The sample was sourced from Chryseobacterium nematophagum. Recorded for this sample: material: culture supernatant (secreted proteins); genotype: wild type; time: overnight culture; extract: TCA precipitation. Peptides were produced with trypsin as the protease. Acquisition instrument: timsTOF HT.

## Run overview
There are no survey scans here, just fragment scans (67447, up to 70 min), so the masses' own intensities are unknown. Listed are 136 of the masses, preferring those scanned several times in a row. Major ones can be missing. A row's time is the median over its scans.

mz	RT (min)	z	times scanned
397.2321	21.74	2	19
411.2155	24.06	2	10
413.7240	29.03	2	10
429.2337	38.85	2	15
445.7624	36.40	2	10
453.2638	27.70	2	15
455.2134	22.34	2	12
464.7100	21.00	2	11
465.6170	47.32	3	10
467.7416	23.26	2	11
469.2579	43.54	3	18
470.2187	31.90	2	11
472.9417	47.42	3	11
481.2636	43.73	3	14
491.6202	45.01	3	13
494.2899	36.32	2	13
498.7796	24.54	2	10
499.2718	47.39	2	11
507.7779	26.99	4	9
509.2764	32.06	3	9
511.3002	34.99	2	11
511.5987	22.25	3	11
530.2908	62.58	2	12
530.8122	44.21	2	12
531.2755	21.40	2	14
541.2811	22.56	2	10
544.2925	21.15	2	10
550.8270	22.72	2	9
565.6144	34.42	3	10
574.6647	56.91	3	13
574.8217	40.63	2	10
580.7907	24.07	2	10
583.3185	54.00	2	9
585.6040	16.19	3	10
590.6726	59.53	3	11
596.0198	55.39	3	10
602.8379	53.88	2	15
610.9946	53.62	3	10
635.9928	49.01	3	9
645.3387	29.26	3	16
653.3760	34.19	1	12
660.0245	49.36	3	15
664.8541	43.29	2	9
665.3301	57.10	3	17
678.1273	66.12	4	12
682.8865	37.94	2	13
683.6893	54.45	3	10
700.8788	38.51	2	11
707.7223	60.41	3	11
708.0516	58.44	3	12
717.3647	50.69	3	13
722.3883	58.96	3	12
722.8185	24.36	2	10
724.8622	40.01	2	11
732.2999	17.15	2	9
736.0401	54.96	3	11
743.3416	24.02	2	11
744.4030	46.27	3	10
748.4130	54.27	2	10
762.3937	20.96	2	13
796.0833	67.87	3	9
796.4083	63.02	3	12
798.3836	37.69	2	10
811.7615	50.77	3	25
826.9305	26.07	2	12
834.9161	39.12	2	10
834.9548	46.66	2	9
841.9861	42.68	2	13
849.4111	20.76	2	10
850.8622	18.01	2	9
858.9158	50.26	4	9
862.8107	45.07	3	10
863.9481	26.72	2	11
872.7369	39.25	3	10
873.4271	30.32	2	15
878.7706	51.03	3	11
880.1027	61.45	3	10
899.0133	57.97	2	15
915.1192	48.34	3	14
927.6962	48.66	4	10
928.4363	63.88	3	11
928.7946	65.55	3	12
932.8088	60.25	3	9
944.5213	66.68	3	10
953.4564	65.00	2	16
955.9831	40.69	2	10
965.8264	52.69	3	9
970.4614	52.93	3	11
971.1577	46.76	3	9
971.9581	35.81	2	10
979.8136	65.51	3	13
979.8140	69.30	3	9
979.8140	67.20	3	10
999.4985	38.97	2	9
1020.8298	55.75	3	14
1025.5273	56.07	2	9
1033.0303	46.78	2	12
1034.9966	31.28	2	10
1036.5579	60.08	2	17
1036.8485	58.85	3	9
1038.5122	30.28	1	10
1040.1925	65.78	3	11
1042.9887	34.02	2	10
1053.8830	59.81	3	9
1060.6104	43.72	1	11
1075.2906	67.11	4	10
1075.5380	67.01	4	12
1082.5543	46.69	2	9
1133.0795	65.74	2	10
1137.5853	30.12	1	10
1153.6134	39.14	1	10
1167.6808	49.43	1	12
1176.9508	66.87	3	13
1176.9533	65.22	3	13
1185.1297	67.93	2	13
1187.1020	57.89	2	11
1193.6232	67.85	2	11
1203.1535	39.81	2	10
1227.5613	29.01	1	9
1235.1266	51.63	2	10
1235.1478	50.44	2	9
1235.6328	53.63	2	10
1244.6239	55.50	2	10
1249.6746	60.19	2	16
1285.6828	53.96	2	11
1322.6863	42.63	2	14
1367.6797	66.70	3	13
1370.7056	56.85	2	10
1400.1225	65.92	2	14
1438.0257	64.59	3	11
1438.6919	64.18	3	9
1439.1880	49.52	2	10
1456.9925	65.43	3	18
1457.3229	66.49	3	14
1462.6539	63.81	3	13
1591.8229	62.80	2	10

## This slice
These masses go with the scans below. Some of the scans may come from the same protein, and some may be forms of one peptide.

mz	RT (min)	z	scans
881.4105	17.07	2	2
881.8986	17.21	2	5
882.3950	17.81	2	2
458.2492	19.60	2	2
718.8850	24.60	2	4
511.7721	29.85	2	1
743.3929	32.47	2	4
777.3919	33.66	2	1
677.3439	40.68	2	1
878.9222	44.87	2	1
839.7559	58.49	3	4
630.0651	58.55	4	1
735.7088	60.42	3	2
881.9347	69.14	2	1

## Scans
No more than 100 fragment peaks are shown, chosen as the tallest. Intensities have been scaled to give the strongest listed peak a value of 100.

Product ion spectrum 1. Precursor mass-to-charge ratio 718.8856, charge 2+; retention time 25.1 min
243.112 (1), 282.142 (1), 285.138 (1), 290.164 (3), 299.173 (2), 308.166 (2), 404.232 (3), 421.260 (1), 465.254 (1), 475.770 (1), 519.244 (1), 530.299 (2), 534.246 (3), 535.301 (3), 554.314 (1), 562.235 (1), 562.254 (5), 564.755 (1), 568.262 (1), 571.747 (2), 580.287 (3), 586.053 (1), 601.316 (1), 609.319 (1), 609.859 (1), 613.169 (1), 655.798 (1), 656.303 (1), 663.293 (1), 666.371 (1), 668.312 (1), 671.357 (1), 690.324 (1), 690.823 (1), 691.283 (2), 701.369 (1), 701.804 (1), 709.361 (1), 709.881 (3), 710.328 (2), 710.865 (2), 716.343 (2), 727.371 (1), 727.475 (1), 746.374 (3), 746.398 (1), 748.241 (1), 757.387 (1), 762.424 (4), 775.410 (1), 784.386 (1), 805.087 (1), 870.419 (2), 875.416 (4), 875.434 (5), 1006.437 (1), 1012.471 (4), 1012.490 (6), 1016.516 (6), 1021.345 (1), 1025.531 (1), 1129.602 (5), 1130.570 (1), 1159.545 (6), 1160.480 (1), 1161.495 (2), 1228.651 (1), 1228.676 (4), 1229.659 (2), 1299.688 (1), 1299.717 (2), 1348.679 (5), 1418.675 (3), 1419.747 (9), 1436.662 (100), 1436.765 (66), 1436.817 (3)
Best match: HAVINQVGVDTQR - 90%
From: Insulinase family protein (D1632_15185, A0A3M7LA97)
Fragment matches:
mz,ion
290.164,b3-H2O
308.166,b3
404.232,y3
421.260,b4
519.244,y4
535.301,b5
709.881,prec-H2O 2+
757.387,y7-NH3
762.424,b7
1016.516,y9
1129.602,y10
1228.676,y11
1299.688,y12
1436.765,prec

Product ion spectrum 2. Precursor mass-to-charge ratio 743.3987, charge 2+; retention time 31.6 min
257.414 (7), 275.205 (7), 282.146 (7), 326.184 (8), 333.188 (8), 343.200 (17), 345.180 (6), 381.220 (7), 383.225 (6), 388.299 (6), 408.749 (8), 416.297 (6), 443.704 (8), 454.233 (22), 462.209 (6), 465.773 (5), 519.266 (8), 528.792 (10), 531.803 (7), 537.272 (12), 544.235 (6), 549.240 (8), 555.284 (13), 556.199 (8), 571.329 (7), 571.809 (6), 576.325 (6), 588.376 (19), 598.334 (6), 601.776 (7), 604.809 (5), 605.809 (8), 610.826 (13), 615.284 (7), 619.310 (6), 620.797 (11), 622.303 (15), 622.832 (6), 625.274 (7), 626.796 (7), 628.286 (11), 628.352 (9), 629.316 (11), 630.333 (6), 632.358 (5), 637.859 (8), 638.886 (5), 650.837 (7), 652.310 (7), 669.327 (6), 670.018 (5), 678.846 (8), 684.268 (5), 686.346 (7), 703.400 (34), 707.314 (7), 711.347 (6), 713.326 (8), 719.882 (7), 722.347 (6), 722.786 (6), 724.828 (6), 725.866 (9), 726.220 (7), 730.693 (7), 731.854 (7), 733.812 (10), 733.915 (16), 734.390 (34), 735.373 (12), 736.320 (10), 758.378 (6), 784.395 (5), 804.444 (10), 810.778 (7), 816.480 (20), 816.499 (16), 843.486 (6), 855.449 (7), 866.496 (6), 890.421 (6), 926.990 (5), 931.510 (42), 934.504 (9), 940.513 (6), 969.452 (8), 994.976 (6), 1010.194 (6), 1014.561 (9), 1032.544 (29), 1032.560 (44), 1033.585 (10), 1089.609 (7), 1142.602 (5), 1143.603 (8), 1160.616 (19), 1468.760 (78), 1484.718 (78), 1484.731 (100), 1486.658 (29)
Best match: (pyro)-QTLQTDIDAEIKK - 99%
From: Insulinase family protein (D1632_15185, A0A3M7LA97)
Fragment matches:
mz,ion
275.205,y2
343.200,y6-H2O 2+
388.299,y3
408.749,y7 2+
454.233,b4
537.272,b5-H2O
555.284,b5
571.809,y10-H2O 2+
588.376,y5
628.352,y11-H2O 2+
703.400,y6
734.390,prec-H2O 2+
816.480,y7
931.510,y8
969.452,b9
1014.561,y9-H2O
1032.560,y9
1142.602,y10-H2O
1143.603,y10-NH3
1160.616,y10

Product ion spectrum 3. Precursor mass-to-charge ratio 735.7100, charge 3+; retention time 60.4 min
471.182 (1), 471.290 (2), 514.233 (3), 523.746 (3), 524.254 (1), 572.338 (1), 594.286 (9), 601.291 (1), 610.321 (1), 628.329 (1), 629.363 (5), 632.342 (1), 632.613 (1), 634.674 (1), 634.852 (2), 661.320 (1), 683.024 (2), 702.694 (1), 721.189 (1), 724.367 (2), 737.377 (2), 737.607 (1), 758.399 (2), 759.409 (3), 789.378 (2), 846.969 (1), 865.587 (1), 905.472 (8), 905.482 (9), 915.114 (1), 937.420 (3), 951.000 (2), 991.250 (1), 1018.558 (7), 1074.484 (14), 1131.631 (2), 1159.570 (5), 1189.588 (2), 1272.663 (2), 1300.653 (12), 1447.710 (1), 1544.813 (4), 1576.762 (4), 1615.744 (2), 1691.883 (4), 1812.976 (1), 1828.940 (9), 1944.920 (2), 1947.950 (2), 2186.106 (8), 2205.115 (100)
Best match: TGFAHFFEHLLFEGTPNIK - 99%
From: Insulinase family protein (D1632_15185, A0A3M7LA97)
Fragment matches:
mz,ion
471.290,y4
514.233,b5
572.338,y5
594.286,b10 2+
629.363,y6
634.852,y11 2+
661.320,b6
683.024,y17 3+
724.367,b12 2+
758.399,y7
905.472,y8
937.420,b8
1018.558,y9
1074.484,b9
1131.631,y10
1300.653,b11
1447.710,b12
1544.813,y13
1576.762,b13
1615.744,b14-H2O
1691.883,y14
1828.940,y15
2205.115,prec

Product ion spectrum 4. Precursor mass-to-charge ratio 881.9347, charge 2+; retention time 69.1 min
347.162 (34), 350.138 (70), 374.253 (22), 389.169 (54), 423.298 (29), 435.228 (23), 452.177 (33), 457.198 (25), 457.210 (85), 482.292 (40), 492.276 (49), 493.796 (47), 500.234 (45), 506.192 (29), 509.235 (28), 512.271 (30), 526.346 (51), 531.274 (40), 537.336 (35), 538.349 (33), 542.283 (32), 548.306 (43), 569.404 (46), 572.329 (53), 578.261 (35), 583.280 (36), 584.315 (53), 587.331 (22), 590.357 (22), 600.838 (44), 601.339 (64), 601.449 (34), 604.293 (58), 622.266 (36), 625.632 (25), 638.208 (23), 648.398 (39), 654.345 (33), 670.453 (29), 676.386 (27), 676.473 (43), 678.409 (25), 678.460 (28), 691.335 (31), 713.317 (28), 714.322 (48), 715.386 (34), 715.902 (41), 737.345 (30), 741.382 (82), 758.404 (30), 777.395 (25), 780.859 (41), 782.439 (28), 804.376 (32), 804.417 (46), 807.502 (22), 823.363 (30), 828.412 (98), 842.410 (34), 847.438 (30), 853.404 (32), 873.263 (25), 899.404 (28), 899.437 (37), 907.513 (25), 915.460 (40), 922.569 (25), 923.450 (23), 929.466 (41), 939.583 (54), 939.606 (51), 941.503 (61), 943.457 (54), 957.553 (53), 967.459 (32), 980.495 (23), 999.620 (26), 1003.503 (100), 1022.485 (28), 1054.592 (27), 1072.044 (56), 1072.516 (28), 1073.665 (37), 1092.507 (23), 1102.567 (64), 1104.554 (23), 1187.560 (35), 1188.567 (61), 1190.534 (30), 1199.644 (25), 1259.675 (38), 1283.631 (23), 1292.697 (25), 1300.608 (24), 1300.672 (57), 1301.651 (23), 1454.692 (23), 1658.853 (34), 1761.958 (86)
Best match: DAYILDMLSSYLSSGK - 90%
From: Insulinase family protein (D1632_15185, A0A3M7LA97)
Fragment matches:
mz,ion
350.138,b3
654.345,y6
691.335,b6
741.382,y7
828.412,y8
941.503,y9
1022.485,b9
1072.516,y10
1187.560,y11
1283.631,y12-NH3
1454.692,b13-H2O

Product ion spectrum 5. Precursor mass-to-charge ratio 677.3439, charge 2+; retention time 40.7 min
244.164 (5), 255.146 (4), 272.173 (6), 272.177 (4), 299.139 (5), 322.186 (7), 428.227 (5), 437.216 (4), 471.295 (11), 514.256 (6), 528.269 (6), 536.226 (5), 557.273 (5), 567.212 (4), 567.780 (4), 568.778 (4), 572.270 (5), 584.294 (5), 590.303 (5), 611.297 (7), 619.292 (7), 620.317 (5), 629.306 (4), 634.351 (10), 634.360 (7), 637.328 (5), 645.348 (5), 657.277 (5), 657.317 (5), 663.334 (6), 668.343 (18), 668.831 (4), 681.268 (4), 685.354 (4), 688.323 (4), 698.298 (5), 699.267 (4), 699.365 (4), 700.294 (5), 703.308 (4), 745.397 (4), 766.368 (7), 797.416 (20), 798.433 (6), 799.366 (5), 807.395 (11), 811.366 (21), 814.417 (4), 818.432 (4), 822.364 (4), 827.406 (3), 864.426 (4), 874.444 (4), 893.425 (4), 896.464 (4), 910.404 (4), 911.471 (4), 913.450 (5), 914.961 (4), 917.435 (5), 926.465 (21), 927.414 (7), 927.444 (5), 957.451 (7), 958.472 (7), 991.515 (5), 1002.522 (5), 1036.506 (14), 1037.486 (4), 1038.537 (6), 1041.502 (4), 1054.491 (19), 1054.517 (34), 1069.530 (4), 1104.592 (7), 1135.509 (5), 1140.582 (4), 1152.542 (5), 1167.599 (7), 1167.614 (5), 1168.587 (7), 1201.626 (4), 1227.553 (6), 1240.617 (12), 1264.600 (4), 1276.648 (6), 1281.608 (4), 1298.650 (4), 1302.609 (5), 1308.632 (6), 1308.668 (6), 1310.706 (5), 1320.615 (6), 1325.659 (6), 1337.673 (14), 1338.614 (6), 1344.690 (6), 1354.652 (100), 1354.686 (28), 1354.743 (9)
Best match: WIQEYYGGIPK - 99%
From: Insulinase family protein (D1632_15185, A0A3M7LA97)
Fragment matches:
mz,ion
244.164,y2
272.177,a2
428.227,b3
471.295,y5
557.273,b4
584.294,y10 2+
634.360,y6
668.343,prec-H2O 2+
668.831,prec-NH3 2+
703.308,b5-NH3
797.416,y7
926.465,y8
1036.506,y9-H2O
1037.486,y9-NH3
1054.517,y9
1167.599,y10

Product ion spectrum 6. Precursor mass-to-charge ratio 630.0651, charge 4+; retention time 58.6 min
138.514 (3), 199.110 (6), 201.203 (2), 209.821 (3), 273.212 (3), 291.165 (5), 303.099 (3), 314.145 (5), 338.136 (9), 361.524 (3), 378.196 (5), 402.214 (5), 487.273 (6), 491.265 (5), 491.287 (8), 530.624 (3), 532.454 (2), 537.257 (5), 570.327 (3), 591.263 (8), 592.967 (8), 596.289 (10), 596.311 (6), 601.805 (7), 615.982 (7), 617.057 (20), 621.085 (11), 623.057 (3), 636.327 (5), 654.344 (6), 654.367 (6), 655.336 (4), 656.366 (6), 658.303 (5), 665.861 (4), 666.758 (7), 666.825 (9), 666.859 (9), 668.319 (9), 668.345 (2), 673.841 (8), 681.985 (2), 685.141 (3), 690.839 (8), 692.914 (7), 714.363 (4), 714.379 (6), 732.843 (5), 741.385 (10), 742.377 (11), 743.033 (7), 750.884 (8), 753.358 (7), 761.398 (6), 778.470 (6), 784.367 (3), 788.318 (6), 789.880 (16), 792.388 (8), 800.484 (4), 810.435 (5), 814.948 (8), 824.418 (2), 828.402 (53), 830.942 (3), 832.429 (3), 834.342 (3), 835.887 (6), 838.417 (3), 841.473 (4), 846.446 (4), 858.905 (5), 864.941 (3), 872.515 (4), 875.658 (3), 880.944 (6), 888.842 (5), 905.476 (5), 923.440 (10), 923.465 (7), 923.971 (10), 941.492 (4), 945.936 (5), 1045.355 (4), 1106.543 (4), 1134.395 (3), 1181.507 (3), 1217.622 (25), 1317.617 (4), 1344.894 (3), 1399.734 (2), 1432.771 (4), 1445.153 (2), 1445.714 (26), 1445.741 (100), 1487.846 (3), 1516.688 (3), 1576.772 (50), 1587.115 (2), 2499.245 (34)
Compared with scan 4, this peptide measures about 754.38 Da heavier. Shared peaks include that scan's y6, y7, y8 and y9. Shifted by that mass: scan 4's b6 to 1445.714 (b13 here).
Best match: TPGNKEKDAYILDMLSSYLSSGK - 99%
From: Insulinase family protein (D1632_15185, A0A3M7LA97)
Fragment matches:
mz,ion
199.110,b2
291.165,y3
338.136,int(SSY)
378.196,y4
491.287,y5
592.967,b16 3+
636.327,y6-H2O
654.344,y6
665.861,b12 2+
714.363,b13-H2O 2+
741.385,y7
743.033,b20 3+
824.418,y15 2+
828.402,y8
923.465,b9-H2O
941.492,y9
1217.622,b11
1445.714,b13
1576.772,b14

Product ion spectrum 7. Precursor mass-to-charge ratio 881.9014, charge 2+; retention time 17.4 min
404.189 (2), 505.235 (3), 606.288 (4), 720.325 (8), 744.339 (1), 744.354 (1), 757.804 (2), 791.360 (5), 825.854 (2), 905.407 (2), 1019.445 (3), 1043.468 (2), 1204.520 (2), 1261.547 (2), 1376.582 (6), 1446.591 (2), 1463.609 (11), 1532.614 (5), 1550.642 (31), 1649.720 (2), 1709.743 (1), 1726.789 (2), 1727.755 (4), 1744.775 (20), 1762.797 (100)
Best match: IVSSN(deam)GGQNNANTTNDR - 99%
From: Insulinase family protein (D1632_15185, A0A3M7LA97)
Fragment matches:
mz,ion
404.189,y3
505.235,y4
606.288,y5
720.325,y6
744.354,b8
791.360,y7
905.407,y8
1019.445,y9
1043.468,b11
1204.520,y11
1261.547,y12
1376.582,y13
1446.591,y14-NH3
1463.609,y14
1532.614,y15-H2O
1550.642,y15
1649.720,y16
1762.797,prec

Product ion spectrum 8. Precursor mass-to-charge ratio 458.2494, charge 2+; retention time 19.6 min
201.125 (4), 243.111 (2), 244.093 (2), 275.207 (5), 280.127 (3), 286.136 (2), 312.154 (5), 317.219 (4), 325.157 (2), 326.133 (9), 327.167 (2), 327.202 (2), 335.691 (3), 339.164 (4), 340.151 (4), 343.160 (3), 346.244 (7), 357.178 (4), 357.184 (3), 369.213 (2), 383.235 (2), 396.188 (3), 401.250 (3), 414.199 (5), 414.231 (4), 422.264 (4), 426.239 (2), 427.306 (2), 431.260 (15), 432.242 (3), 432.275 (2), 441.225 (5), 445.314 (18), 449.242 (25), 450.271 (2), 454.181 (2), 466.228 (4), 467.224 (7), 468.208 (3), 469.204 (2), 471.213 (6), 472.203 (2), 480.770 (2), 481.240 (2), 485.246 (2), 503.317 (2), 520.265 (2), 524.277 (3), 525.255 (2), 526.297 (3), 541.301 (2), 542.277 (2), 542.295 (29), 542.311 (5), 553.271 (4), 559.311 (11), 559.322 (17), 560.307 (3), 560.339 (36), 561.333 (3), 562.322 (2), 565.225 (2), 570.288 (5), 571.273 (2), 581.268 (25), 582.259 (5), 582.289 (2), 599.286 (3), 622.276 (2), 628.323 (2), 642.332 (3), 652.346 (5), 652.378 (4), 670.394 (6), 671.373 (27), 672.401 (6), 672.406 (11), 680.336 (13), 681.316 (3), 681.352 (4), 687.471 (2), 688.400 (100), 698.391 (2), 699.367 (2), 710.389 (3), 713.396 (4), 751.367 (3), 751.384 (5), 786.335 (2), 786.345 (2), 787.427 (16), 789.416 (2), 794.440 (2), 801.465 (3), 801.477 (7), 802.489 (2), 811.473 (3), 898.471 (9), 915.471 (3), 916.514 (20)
Best match: QDIQNVAK - 98%
From: Insulinase family protein (D1632_15185, A0A3M7LA97)
Fragment matches:
mz,ion
201.125,y2-NH3
244.093,b2
317.219,y3
339.164,b3-H2O
340.151,b3-NH3
357.178,b3
414.231,y4-NH3
431.260,y4
449.242,prec-H2O 2+
467.224,b4-H2O
468.208,b4-NH3
542.295,y5-NH3
559.322,y5
581.268,b5-H2O
582.259,b5-NH3
599.286,b5
672.401,y6
680.336,b6-H2O
681.316,b6-NH3
751.367,b7-H2O
787.427,y7

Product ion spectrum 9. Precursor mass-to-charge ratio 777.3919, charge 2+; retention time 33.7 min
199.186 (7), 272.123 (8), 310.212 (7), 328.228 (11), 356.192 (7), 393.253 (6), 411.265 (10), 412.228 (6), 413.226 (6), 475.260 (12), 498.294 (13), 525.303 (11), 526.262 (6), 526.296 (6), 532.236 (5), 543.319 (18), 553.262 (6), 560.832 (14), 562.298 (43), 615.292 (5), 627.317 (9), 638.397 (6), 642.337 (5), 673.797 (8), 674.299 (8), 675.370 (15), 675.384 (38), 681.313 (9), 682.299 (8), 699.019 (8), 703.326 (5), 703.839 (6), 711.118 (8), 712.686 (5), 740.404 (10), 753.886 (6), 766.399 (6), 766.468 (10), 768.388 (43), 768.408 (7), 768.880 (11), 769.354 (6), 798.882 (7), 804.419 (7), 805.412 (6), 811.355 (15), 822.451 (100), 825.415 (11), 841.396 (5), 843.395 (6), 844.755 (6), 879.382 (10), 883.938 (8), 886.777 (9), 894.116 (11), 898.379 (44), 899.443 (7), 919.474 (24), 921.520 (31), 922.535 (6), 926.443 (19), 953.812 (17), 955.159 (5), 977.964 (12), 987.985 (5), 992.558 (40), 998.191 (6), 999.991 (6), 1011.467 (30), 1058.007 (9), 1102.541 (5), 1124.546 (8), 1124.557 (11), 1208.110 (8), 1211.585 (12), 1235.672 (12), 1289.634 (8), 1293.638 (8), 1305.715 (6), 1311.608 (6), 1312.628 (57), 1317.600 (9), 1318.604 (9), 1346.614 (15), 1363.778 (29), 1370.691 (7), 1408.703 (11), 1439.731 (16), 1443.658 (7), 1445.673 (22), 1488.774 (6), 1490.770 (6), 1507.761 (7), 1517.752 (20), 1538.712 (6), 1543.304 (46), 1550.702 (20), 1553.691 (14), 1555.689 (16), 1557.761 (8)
Best match: LQTSLISEEDYQK - 99%
From: Insulinase family protein (D1632_15185, A0A3M7LA97)
Fragment matches:
mz,ion
525.303,b5-H2O
526.296,b5-NH3
543.319,b5
553.262,y4
638.397,b6-H2O
682.299,y5
768.388,prec-H2O 2+
768.880,prec-NH3 2+
811.355,y6
898.379,y7
1011.467,y8
1124.546,y9
1211.585,y10
1312.628,y11

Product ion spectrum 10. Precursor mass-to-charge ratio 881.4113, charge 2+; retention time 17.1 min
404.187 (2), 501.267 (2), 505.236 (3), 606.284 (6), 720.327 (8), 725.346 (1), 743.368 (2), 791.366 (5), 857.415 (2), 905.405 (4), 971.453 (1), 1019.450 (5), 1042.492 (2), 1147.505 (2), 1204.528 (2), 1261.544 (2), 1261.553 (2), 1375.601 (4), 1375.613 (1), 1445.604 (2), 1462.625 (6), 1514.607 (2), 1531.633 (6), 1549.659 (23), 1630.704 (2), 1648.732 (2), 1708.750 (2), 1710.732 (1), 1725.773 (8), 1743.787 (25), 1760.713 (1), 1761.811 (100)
Against scan 7, this peptide measures about 0.98 Da lighter. The peaks in common include that scan's y4, y5, y6, y7, y8, y9, y11 and y12. Shifted by that mass: that scan's b8 to 743.368, b11 to 1042.492, y13 to 1375.601, y14 to 1462.625, y15 to 1549.659.
Best match: IVSSNGGQNNANTTNDR - 99%
From: Insulinase family protein (D1632_15185, A0A3M7LA97)
Fragment matches:
mz,ion
404.187,y3
501.267,b5
505.236,y4
606.284,y5
720.327,y6
743.368,b8
791.366,y7
857.415,b9
905.405,y8
971.453,b10
1019.450,y9
1042.492,b11
1147.505,y10
1204.528,y11
1261.553,y12
1375.601,y13
1445.604,y14-NH3
1462.625,y14
1549.659,y15
1630.704,y16-H2O
1648.732,y16
1761.811,prec

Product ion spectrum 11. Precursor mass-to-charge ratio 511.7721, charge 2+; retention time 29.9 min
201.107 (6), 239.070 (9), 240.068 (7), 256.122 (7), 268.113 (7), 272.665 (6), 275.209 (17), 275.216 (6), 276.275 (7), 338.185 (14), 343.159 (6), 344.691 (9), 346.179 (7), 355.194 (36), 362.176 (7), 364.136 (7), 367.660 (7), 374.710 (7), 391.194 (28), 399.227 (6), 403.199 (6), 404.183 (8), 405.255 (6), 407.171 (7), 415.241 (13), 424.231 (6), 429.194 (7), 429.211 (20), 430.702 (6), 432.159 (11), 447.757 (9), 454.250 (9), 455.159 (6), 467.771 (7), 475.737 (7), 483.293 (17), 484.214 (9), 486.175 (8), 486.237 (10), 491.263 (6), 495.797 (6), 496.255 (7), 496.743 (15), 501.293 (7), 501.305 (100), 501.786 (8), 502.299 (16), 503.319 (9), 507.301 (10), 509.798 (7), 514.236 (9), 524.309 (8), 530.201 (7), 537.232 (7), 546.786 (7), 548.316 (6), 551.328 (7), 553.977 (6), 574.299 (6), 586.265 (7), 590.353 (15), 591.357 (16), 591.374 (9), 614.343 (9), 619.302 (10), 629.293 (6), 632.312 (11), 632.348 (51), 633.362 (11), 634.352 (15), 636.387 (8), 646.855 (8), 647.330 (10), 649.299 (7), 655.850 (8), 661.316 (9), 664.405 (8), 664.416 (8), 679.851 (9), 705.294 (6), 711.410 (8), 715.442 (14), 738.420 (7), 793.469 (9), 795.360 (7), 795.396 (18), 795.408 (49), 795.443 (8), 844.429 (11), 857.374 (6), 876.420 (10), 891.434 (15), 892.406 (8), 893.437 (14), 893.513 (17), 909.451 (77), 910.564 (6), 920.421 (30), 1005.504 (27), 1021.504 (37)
Best match: INYMPEKK - 99%
From: Insulinase family protein (D1632_15185, A0A3M7LA97)
Fragment matches:
mz,ion
275.209,y2
391.194,b3
483.293,y4-H2O
486.237,int(MPEK)
501.305,y4
614.343,y5-H2O
619.302,b5
632.348,y5
795.408,y6
876.420,b7
891.434,y7-H2O
909.451,y7

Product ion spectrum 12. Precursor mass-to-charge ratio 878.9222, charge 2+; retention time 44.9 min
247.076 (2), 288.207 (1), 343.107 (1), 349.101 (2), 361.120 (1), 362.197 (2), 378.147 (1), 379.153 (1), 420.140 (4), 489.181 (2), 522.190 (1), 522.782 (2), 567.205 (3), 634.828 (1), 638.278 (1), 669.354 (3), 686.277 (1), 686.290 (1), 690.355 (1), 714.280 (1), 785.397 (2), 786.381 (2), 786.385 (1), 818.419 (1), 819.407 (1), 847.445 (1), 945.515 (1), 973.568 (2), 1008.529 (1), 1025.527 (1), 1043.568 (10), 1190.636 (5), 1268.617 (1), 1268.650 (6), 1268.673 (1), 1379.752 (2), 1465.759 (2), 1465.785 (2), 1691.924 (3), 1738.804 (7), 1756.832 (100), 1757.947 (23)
Best match: MDNQPYGNLFTTVQ(deam)K - 25% / MDNQPYGN(deam)LFTTVQK - 20%
Localization is not certain.
From: Insulinase family protein (D1632_15185, A0A3M7LA97), if the peptide is right
Fragment matches for the first candidate:
mz,ion
247.076,b2
343.107,b3-H2O
361.120,b3
489.181,b4
634.828,y11 2+
690.355,y12-NH3 2+
1008.529,y9
1268.650,y11
1756.832,prec

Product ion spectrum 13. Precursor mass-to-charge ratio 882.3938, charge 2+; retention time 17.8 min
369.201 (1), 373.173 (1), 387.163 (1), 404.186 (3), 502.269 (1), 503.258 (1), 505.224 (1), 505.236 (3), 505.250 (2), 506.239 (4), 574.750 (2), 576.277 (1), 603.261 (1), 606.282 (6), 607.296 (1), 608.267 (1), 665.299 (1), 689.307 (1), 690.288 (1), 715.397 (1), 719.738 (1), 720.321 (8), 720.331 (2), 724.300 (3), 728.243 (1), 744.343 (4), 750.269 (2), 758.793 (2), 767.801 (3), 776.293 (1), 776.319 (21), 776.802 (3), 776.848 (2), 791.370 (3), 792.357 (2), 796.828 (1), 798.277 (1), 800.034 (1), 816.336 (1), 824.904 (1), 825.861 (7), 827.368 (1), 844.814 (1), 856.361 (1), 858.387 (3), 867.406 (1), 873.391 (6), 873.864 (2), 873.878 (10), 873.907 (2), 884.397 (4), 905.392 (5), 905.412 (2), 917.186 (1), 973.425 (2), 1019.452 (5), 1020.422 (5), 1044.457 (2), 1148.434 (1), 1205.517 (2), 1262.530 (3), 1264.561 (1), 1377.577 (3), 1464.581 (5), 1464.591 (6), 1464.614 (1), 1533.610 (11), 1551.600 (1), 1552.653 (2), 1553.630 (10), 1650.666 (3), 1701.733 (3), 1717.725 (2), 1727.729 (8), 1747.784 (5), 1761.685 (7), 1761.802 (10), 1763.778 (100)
Best match: IVSSN(deam)GGQN(deam)NANTTNDR - 35% / IVSSN(deam)GGQ(deam)NNANTTNDR - 35% / IVSSN(deam)GGQNN(deam)ANTTNDR - 25%
Localization is not certain.
From: Insulinase family protein (D1632_15185, A0A3M7LA97)
Fragment matches for the first candidate:
mz,ion
387.163,y3-NH3
404.186,y3
505.236,y4
574.750,y10 2+
603.261,y11 2+
606.282,y5
720.331,y6
724.300,y14-NH3 2+
744.343,b8
767.801,y15-NH3 2+
776.319,y15 2+
791.370,y7
825.861,y16 2+
873.391,prec-H2O 2+
873.878,prec-NH3 2+
905.412,y8
973.425,b10
1020.422,y9
1044.457,b11
1205.517,y11
1262.530,y12
1377.577,y13
1464.591,y14
1533.610,y15-H2O
1551.600,y15
1650.666,y16
1763.778,prec

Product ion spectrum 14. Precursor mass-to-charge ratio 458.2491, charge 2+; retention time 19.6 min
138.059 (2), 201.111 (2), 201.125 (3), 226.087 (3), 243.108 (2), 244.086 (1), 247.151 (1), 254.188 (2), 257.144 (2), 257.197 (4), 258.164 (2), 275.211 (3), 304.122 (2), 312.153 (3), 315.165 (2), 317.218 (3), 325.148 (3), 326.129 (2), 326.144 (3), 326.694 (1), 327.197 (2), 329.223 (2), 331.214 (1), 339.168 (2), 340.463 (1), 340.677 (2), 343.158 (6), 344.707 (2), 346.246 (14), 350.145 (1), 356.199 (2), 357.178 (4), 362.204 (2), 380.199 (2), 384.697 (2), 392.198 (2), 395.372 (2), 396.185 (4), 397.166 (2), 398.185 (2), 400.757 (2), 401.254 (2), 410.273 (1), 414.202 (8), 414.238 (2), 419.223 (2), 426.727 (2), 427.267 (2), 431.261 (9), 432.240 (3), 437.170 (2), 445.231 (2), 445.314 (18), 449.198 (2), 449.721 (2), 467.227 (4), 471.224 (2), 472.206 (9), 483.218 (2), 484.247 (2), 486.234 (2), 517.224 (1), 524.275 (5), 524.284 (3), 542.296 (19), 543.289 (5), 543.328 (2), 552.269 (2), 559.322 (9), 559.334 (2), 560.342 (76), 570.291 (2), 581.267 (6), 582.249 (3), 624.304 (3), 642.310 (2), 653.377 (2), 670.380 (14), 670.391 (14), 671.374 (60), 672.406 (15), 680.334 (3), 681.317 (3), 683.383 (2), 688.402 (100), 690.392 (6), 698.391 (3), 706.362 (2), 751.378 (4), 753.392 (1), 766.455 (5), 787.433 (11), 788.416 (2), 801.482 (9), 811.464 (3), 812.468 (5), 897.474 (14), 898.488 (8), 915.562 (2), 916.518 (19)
The same precursor as scan 8 and at about the same time. The peaks in common include scan 8's b3, y3, y4, y5, y6 and y7.
Best match: QDIQNVAK - 99%
From: Insulinase family protein (D1632_15185, A0A3M7LA97)
Fragment matches:
mz,ion
201.125,y2-NH3
317.218,y3
339.168,b3-H2O
357.178,b3
414.238,y4-NH3
431.261,y4
467.227,b4-H2O
542.296,y5-NH3
559.322,y5
581.267,b5-H2O
582.249,b5-NH3
672.406,y6
680.334,b6-H2O
681.317,b6-NH3
751.378,b7-H2O
787.433,y7

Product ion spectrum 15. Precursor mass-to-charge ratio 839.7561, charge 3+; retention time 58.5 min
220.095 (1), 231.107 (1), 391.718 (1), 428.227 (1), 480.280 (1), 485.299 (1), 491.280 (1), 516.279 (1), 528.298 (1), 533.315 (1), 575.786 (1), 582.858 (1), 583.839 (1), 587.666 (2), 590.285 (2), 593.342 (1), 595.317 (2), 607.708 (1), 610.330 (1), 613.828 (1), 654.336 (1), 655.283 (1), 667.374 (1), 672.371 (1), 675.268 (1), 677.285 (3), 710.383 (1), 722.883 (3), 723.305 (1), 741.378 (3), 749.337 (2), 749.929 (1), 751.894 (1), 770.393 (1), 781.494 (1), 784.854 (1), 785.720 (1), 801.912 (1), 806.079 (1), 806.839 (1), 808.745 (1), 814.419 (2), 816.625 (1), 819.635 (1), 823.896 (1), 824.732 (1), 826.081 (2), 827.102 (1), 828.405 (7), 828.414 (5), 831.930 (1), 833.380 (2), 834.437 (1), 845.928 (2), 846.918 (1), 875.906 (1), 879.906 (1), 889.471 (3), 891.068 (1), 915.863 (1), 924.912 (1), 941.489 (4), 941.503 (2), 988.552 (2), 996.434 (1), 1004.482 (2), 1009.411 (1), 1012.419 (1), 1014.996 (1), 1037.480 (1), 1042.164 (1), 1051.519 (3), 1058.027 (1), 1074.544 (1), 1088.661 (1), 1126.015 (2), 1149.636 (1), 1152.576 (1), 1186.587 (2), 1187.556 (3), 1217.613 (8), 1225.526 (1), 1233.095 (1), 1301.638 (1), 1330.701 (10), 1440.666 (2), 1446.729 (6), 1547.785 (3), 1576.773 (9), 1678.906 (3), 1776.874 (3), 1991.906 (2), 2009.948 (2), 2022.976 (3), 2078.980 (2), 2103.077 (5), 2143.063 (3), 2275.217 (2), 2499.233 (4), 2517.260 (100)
The same neutral mass as scan 6, at another charge and at about the same time. The peaks in common include that scan's b11, b14, y5, y6, y7, y8 and y9.
Best match: TPGNKEKDAYILDMLSSYLSSGK - 90%
From: Insulinase family protein (D1632_15185, A0A3M7LA97)
Fragment matches:
mz,ion
491.280,y5
654.336,y6
741.378,y7
828.414,y8
941.489,y9
1074.544,y19 2+
1187.556,y11
1217.613,b11
1330.701,b12
1576.773,b14
1776.874,b16
2009.948,b18-NH3
2517.260,prec

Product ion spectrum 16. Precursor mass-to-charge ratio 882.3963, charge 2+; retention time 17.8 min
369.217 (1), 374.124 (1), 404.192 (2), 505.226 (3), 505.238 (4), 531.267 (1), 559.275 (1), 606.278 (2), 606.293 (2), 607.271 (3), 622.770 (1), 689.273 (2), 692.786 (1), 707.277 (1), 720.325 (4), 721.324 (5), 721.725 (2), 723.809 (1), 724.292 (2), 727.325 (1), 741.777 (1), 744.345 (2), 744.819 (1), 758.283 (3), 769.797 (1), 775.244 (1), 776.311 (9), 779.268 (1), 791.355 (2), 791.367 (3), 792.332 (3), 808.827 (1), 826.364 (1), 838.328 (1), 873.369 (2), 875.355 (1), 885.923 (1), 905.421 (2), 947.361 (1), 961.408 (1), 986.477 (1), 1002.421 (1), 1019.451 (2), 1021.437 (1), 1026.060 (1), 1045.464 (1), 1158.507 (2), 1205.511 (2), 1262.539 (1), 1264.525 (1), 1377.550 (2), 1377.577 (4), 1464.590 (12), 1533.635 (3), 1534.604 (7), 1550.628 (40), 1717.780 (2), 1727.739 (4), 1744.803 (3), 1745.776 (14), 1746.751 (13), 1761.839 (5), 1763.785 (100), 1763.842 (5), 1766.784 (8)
Against scan 7, the neutral mass is about 0.99 Da heavier. The peaks in common include that scan's y3, y4, y5, y6, y7, y8 and y9. Moved by the same mass: that scan's y11 to 1205.511, y12 to 1262.539, y13 to 1377.550, y14 to 1464.590.
Best match: IVSSN(deam)GGQ(deam)NNANTTNDR - 90%
From: Insulinase family protein (D1632_15185, A0A3M7LA97)
Fragment matches:
mz,ion
369.217,b4-H2O
404.192,y3
505.238,y4
559.275,b6
606.278,y5
622.770,y12-H2O 2+
689.273,y13 2+
720.325,y6
723.809,y14-H2O 2+
724.292,y14-NH3 2+
727.325,b8-H2O
776.311,y15 2+
791.367,y7
905.421,y8
1002.421,y9-NH3
1019.451,y9
1158.507,b12
1205.511,y11
1262.539,y12
1377.550,y13
1464.590,y14
1533.635,y15-H2O
1534.604,y15-NH3
1763.785,prec

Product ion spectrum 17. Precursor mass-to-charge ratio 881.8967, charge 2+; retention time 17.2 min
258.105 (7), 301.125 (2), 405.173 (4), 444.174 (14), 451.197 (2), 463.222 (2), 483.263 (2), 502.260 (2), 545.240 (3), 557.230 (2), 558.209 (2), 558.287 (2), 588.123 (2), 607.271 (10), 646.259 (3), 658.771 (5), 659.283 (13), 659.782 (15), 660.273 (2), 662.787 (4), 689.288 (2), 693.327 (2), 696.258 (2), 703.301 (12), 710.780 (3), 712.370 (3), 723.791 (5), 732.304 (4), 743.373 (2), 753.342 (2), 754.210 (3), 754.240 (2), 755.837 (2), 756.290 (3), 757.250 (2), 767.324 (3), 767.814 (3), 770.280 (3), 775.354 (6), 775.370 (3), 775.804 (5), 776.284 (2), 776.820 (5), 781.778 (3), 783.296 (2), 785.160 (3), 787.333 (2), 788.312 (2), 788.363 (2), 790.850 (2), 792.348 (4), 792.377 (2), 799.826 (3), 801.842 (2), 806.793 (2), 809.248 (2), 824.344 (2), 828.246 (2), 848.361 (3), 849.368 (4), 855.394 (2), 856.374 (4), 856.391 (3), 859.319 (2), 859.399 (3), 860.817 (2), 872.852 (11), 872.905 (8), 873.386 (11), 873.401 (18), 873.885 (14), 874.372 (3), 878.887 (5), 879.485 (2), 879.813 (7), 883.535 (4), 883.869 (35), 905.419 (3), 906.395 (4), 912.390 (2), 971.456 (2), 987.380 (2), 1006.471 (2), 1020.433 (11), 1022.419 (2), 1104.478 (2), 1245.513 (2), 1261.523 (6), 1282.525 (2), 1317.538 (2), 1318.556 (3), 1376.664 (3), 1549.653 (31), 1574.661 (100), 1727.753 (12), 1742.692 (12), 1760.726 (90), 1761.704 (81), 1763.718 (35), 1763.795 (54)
Against scan 10, the neutral mass is about 0.97 Da heavier. Shared peaks include scan 10's b8 and b10. Shifted by that mass: scan 10's y7 to 792.348, y8 to 906.395, y9 to 1020.433.
Best match: IVSSNGGQNNANTTN(deam)DR - 65% / IVSSNGGQNNANTTNDR(cit) - 5%
Localization is not certain.
From: Insulinase family protein (D1632_15185, A0A3M7LA97), if the peptide is right
Fragment matches for the first candidate:
mz,ion
405.173,y3
483.263,b5-H2O
558.287,b6
607.271,y5
703.301,y6-H2O
723.791,y14-NH3 2+
732.304,y14 2+
743.373,b8
767.324,y15-NH3 2+
792.348,y7
872.905,prec-H2O 2+
873.386,prec-NH3 2+
873.885,prec-NH3 2+ 13C
906.395,y8
971.456,b10
1020.433,y9
1245.513,y12-NH3

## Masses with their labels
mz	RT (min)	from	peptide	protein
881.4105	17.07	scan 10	IVSSNGGQNNANTTNDR	Insulinase family protein (A0A3M7LA97)
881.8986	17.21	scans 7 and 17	IVSSN(deam)GGQNNANTTNDR	Insulinase family protein (A0A3M7LA97)
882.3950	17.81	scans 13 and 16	IVSSN(deam)GGQ(deam)NNANTTNDR	Insulinase family protein (A0A3M7LA97)
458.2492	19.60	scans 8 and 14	QDIQNVAK	Insulinase family protein (A0A3M7LA97)
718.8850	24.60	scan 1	HAVINQVGVDTQR	Insulinase family protein (A0A3M7LA97)
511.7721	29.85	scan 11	INYMPEKK	Insulinase family protein (A0A3M7LA97)
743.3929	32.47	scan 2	(pyro)-QTLQTDIDAEIKK	Insulinase family protein (A0A3M7LA97)
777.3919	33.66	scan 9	LQTSLISEEDYQK	Insulinase family protein (A0A3M7LA97)
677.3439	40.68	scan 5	WIQEYYGGIPK	Insulinase family protein (A0A3M7LA97)
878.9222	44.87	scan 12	MDNQPYGNLFTTVQ(deam)K (only a guess)	Insulinase family protein (A0A3M7LA97), if the peptide is right
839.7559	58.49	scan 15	TPGNKEKDAYILDMLSSYLSSGK	Insulinase family protein (A0A3M7LA97)
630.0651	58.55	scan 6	TPGNKEKDAYILDMLSSYLSSGK	Insulinase family protein (A0A3M7LA97)
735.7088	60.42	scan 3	TGFAHFFEHLLFEGTPNIK	Insulinase family protein (A0A3M7LA97)
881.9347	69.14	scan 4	DAYILDMLSSYLSSGK	Insulinase family protein (A0A3M7LA97)

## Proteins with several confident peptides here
- Scans 1, 2, 3, 4, 5, 6, 7, 8, 9, 10, 11, 13, 14, 15 and 16: 10 peptides of Insulinase family protein (D1632_15185, A0A3M7LA97). These scans cover residues 65-83, 90-106, 131-143, 224-234, 272-294, 338-363, 412-419 and 430-437 of its 437 residues. Scans 12 and 17 may belong here too.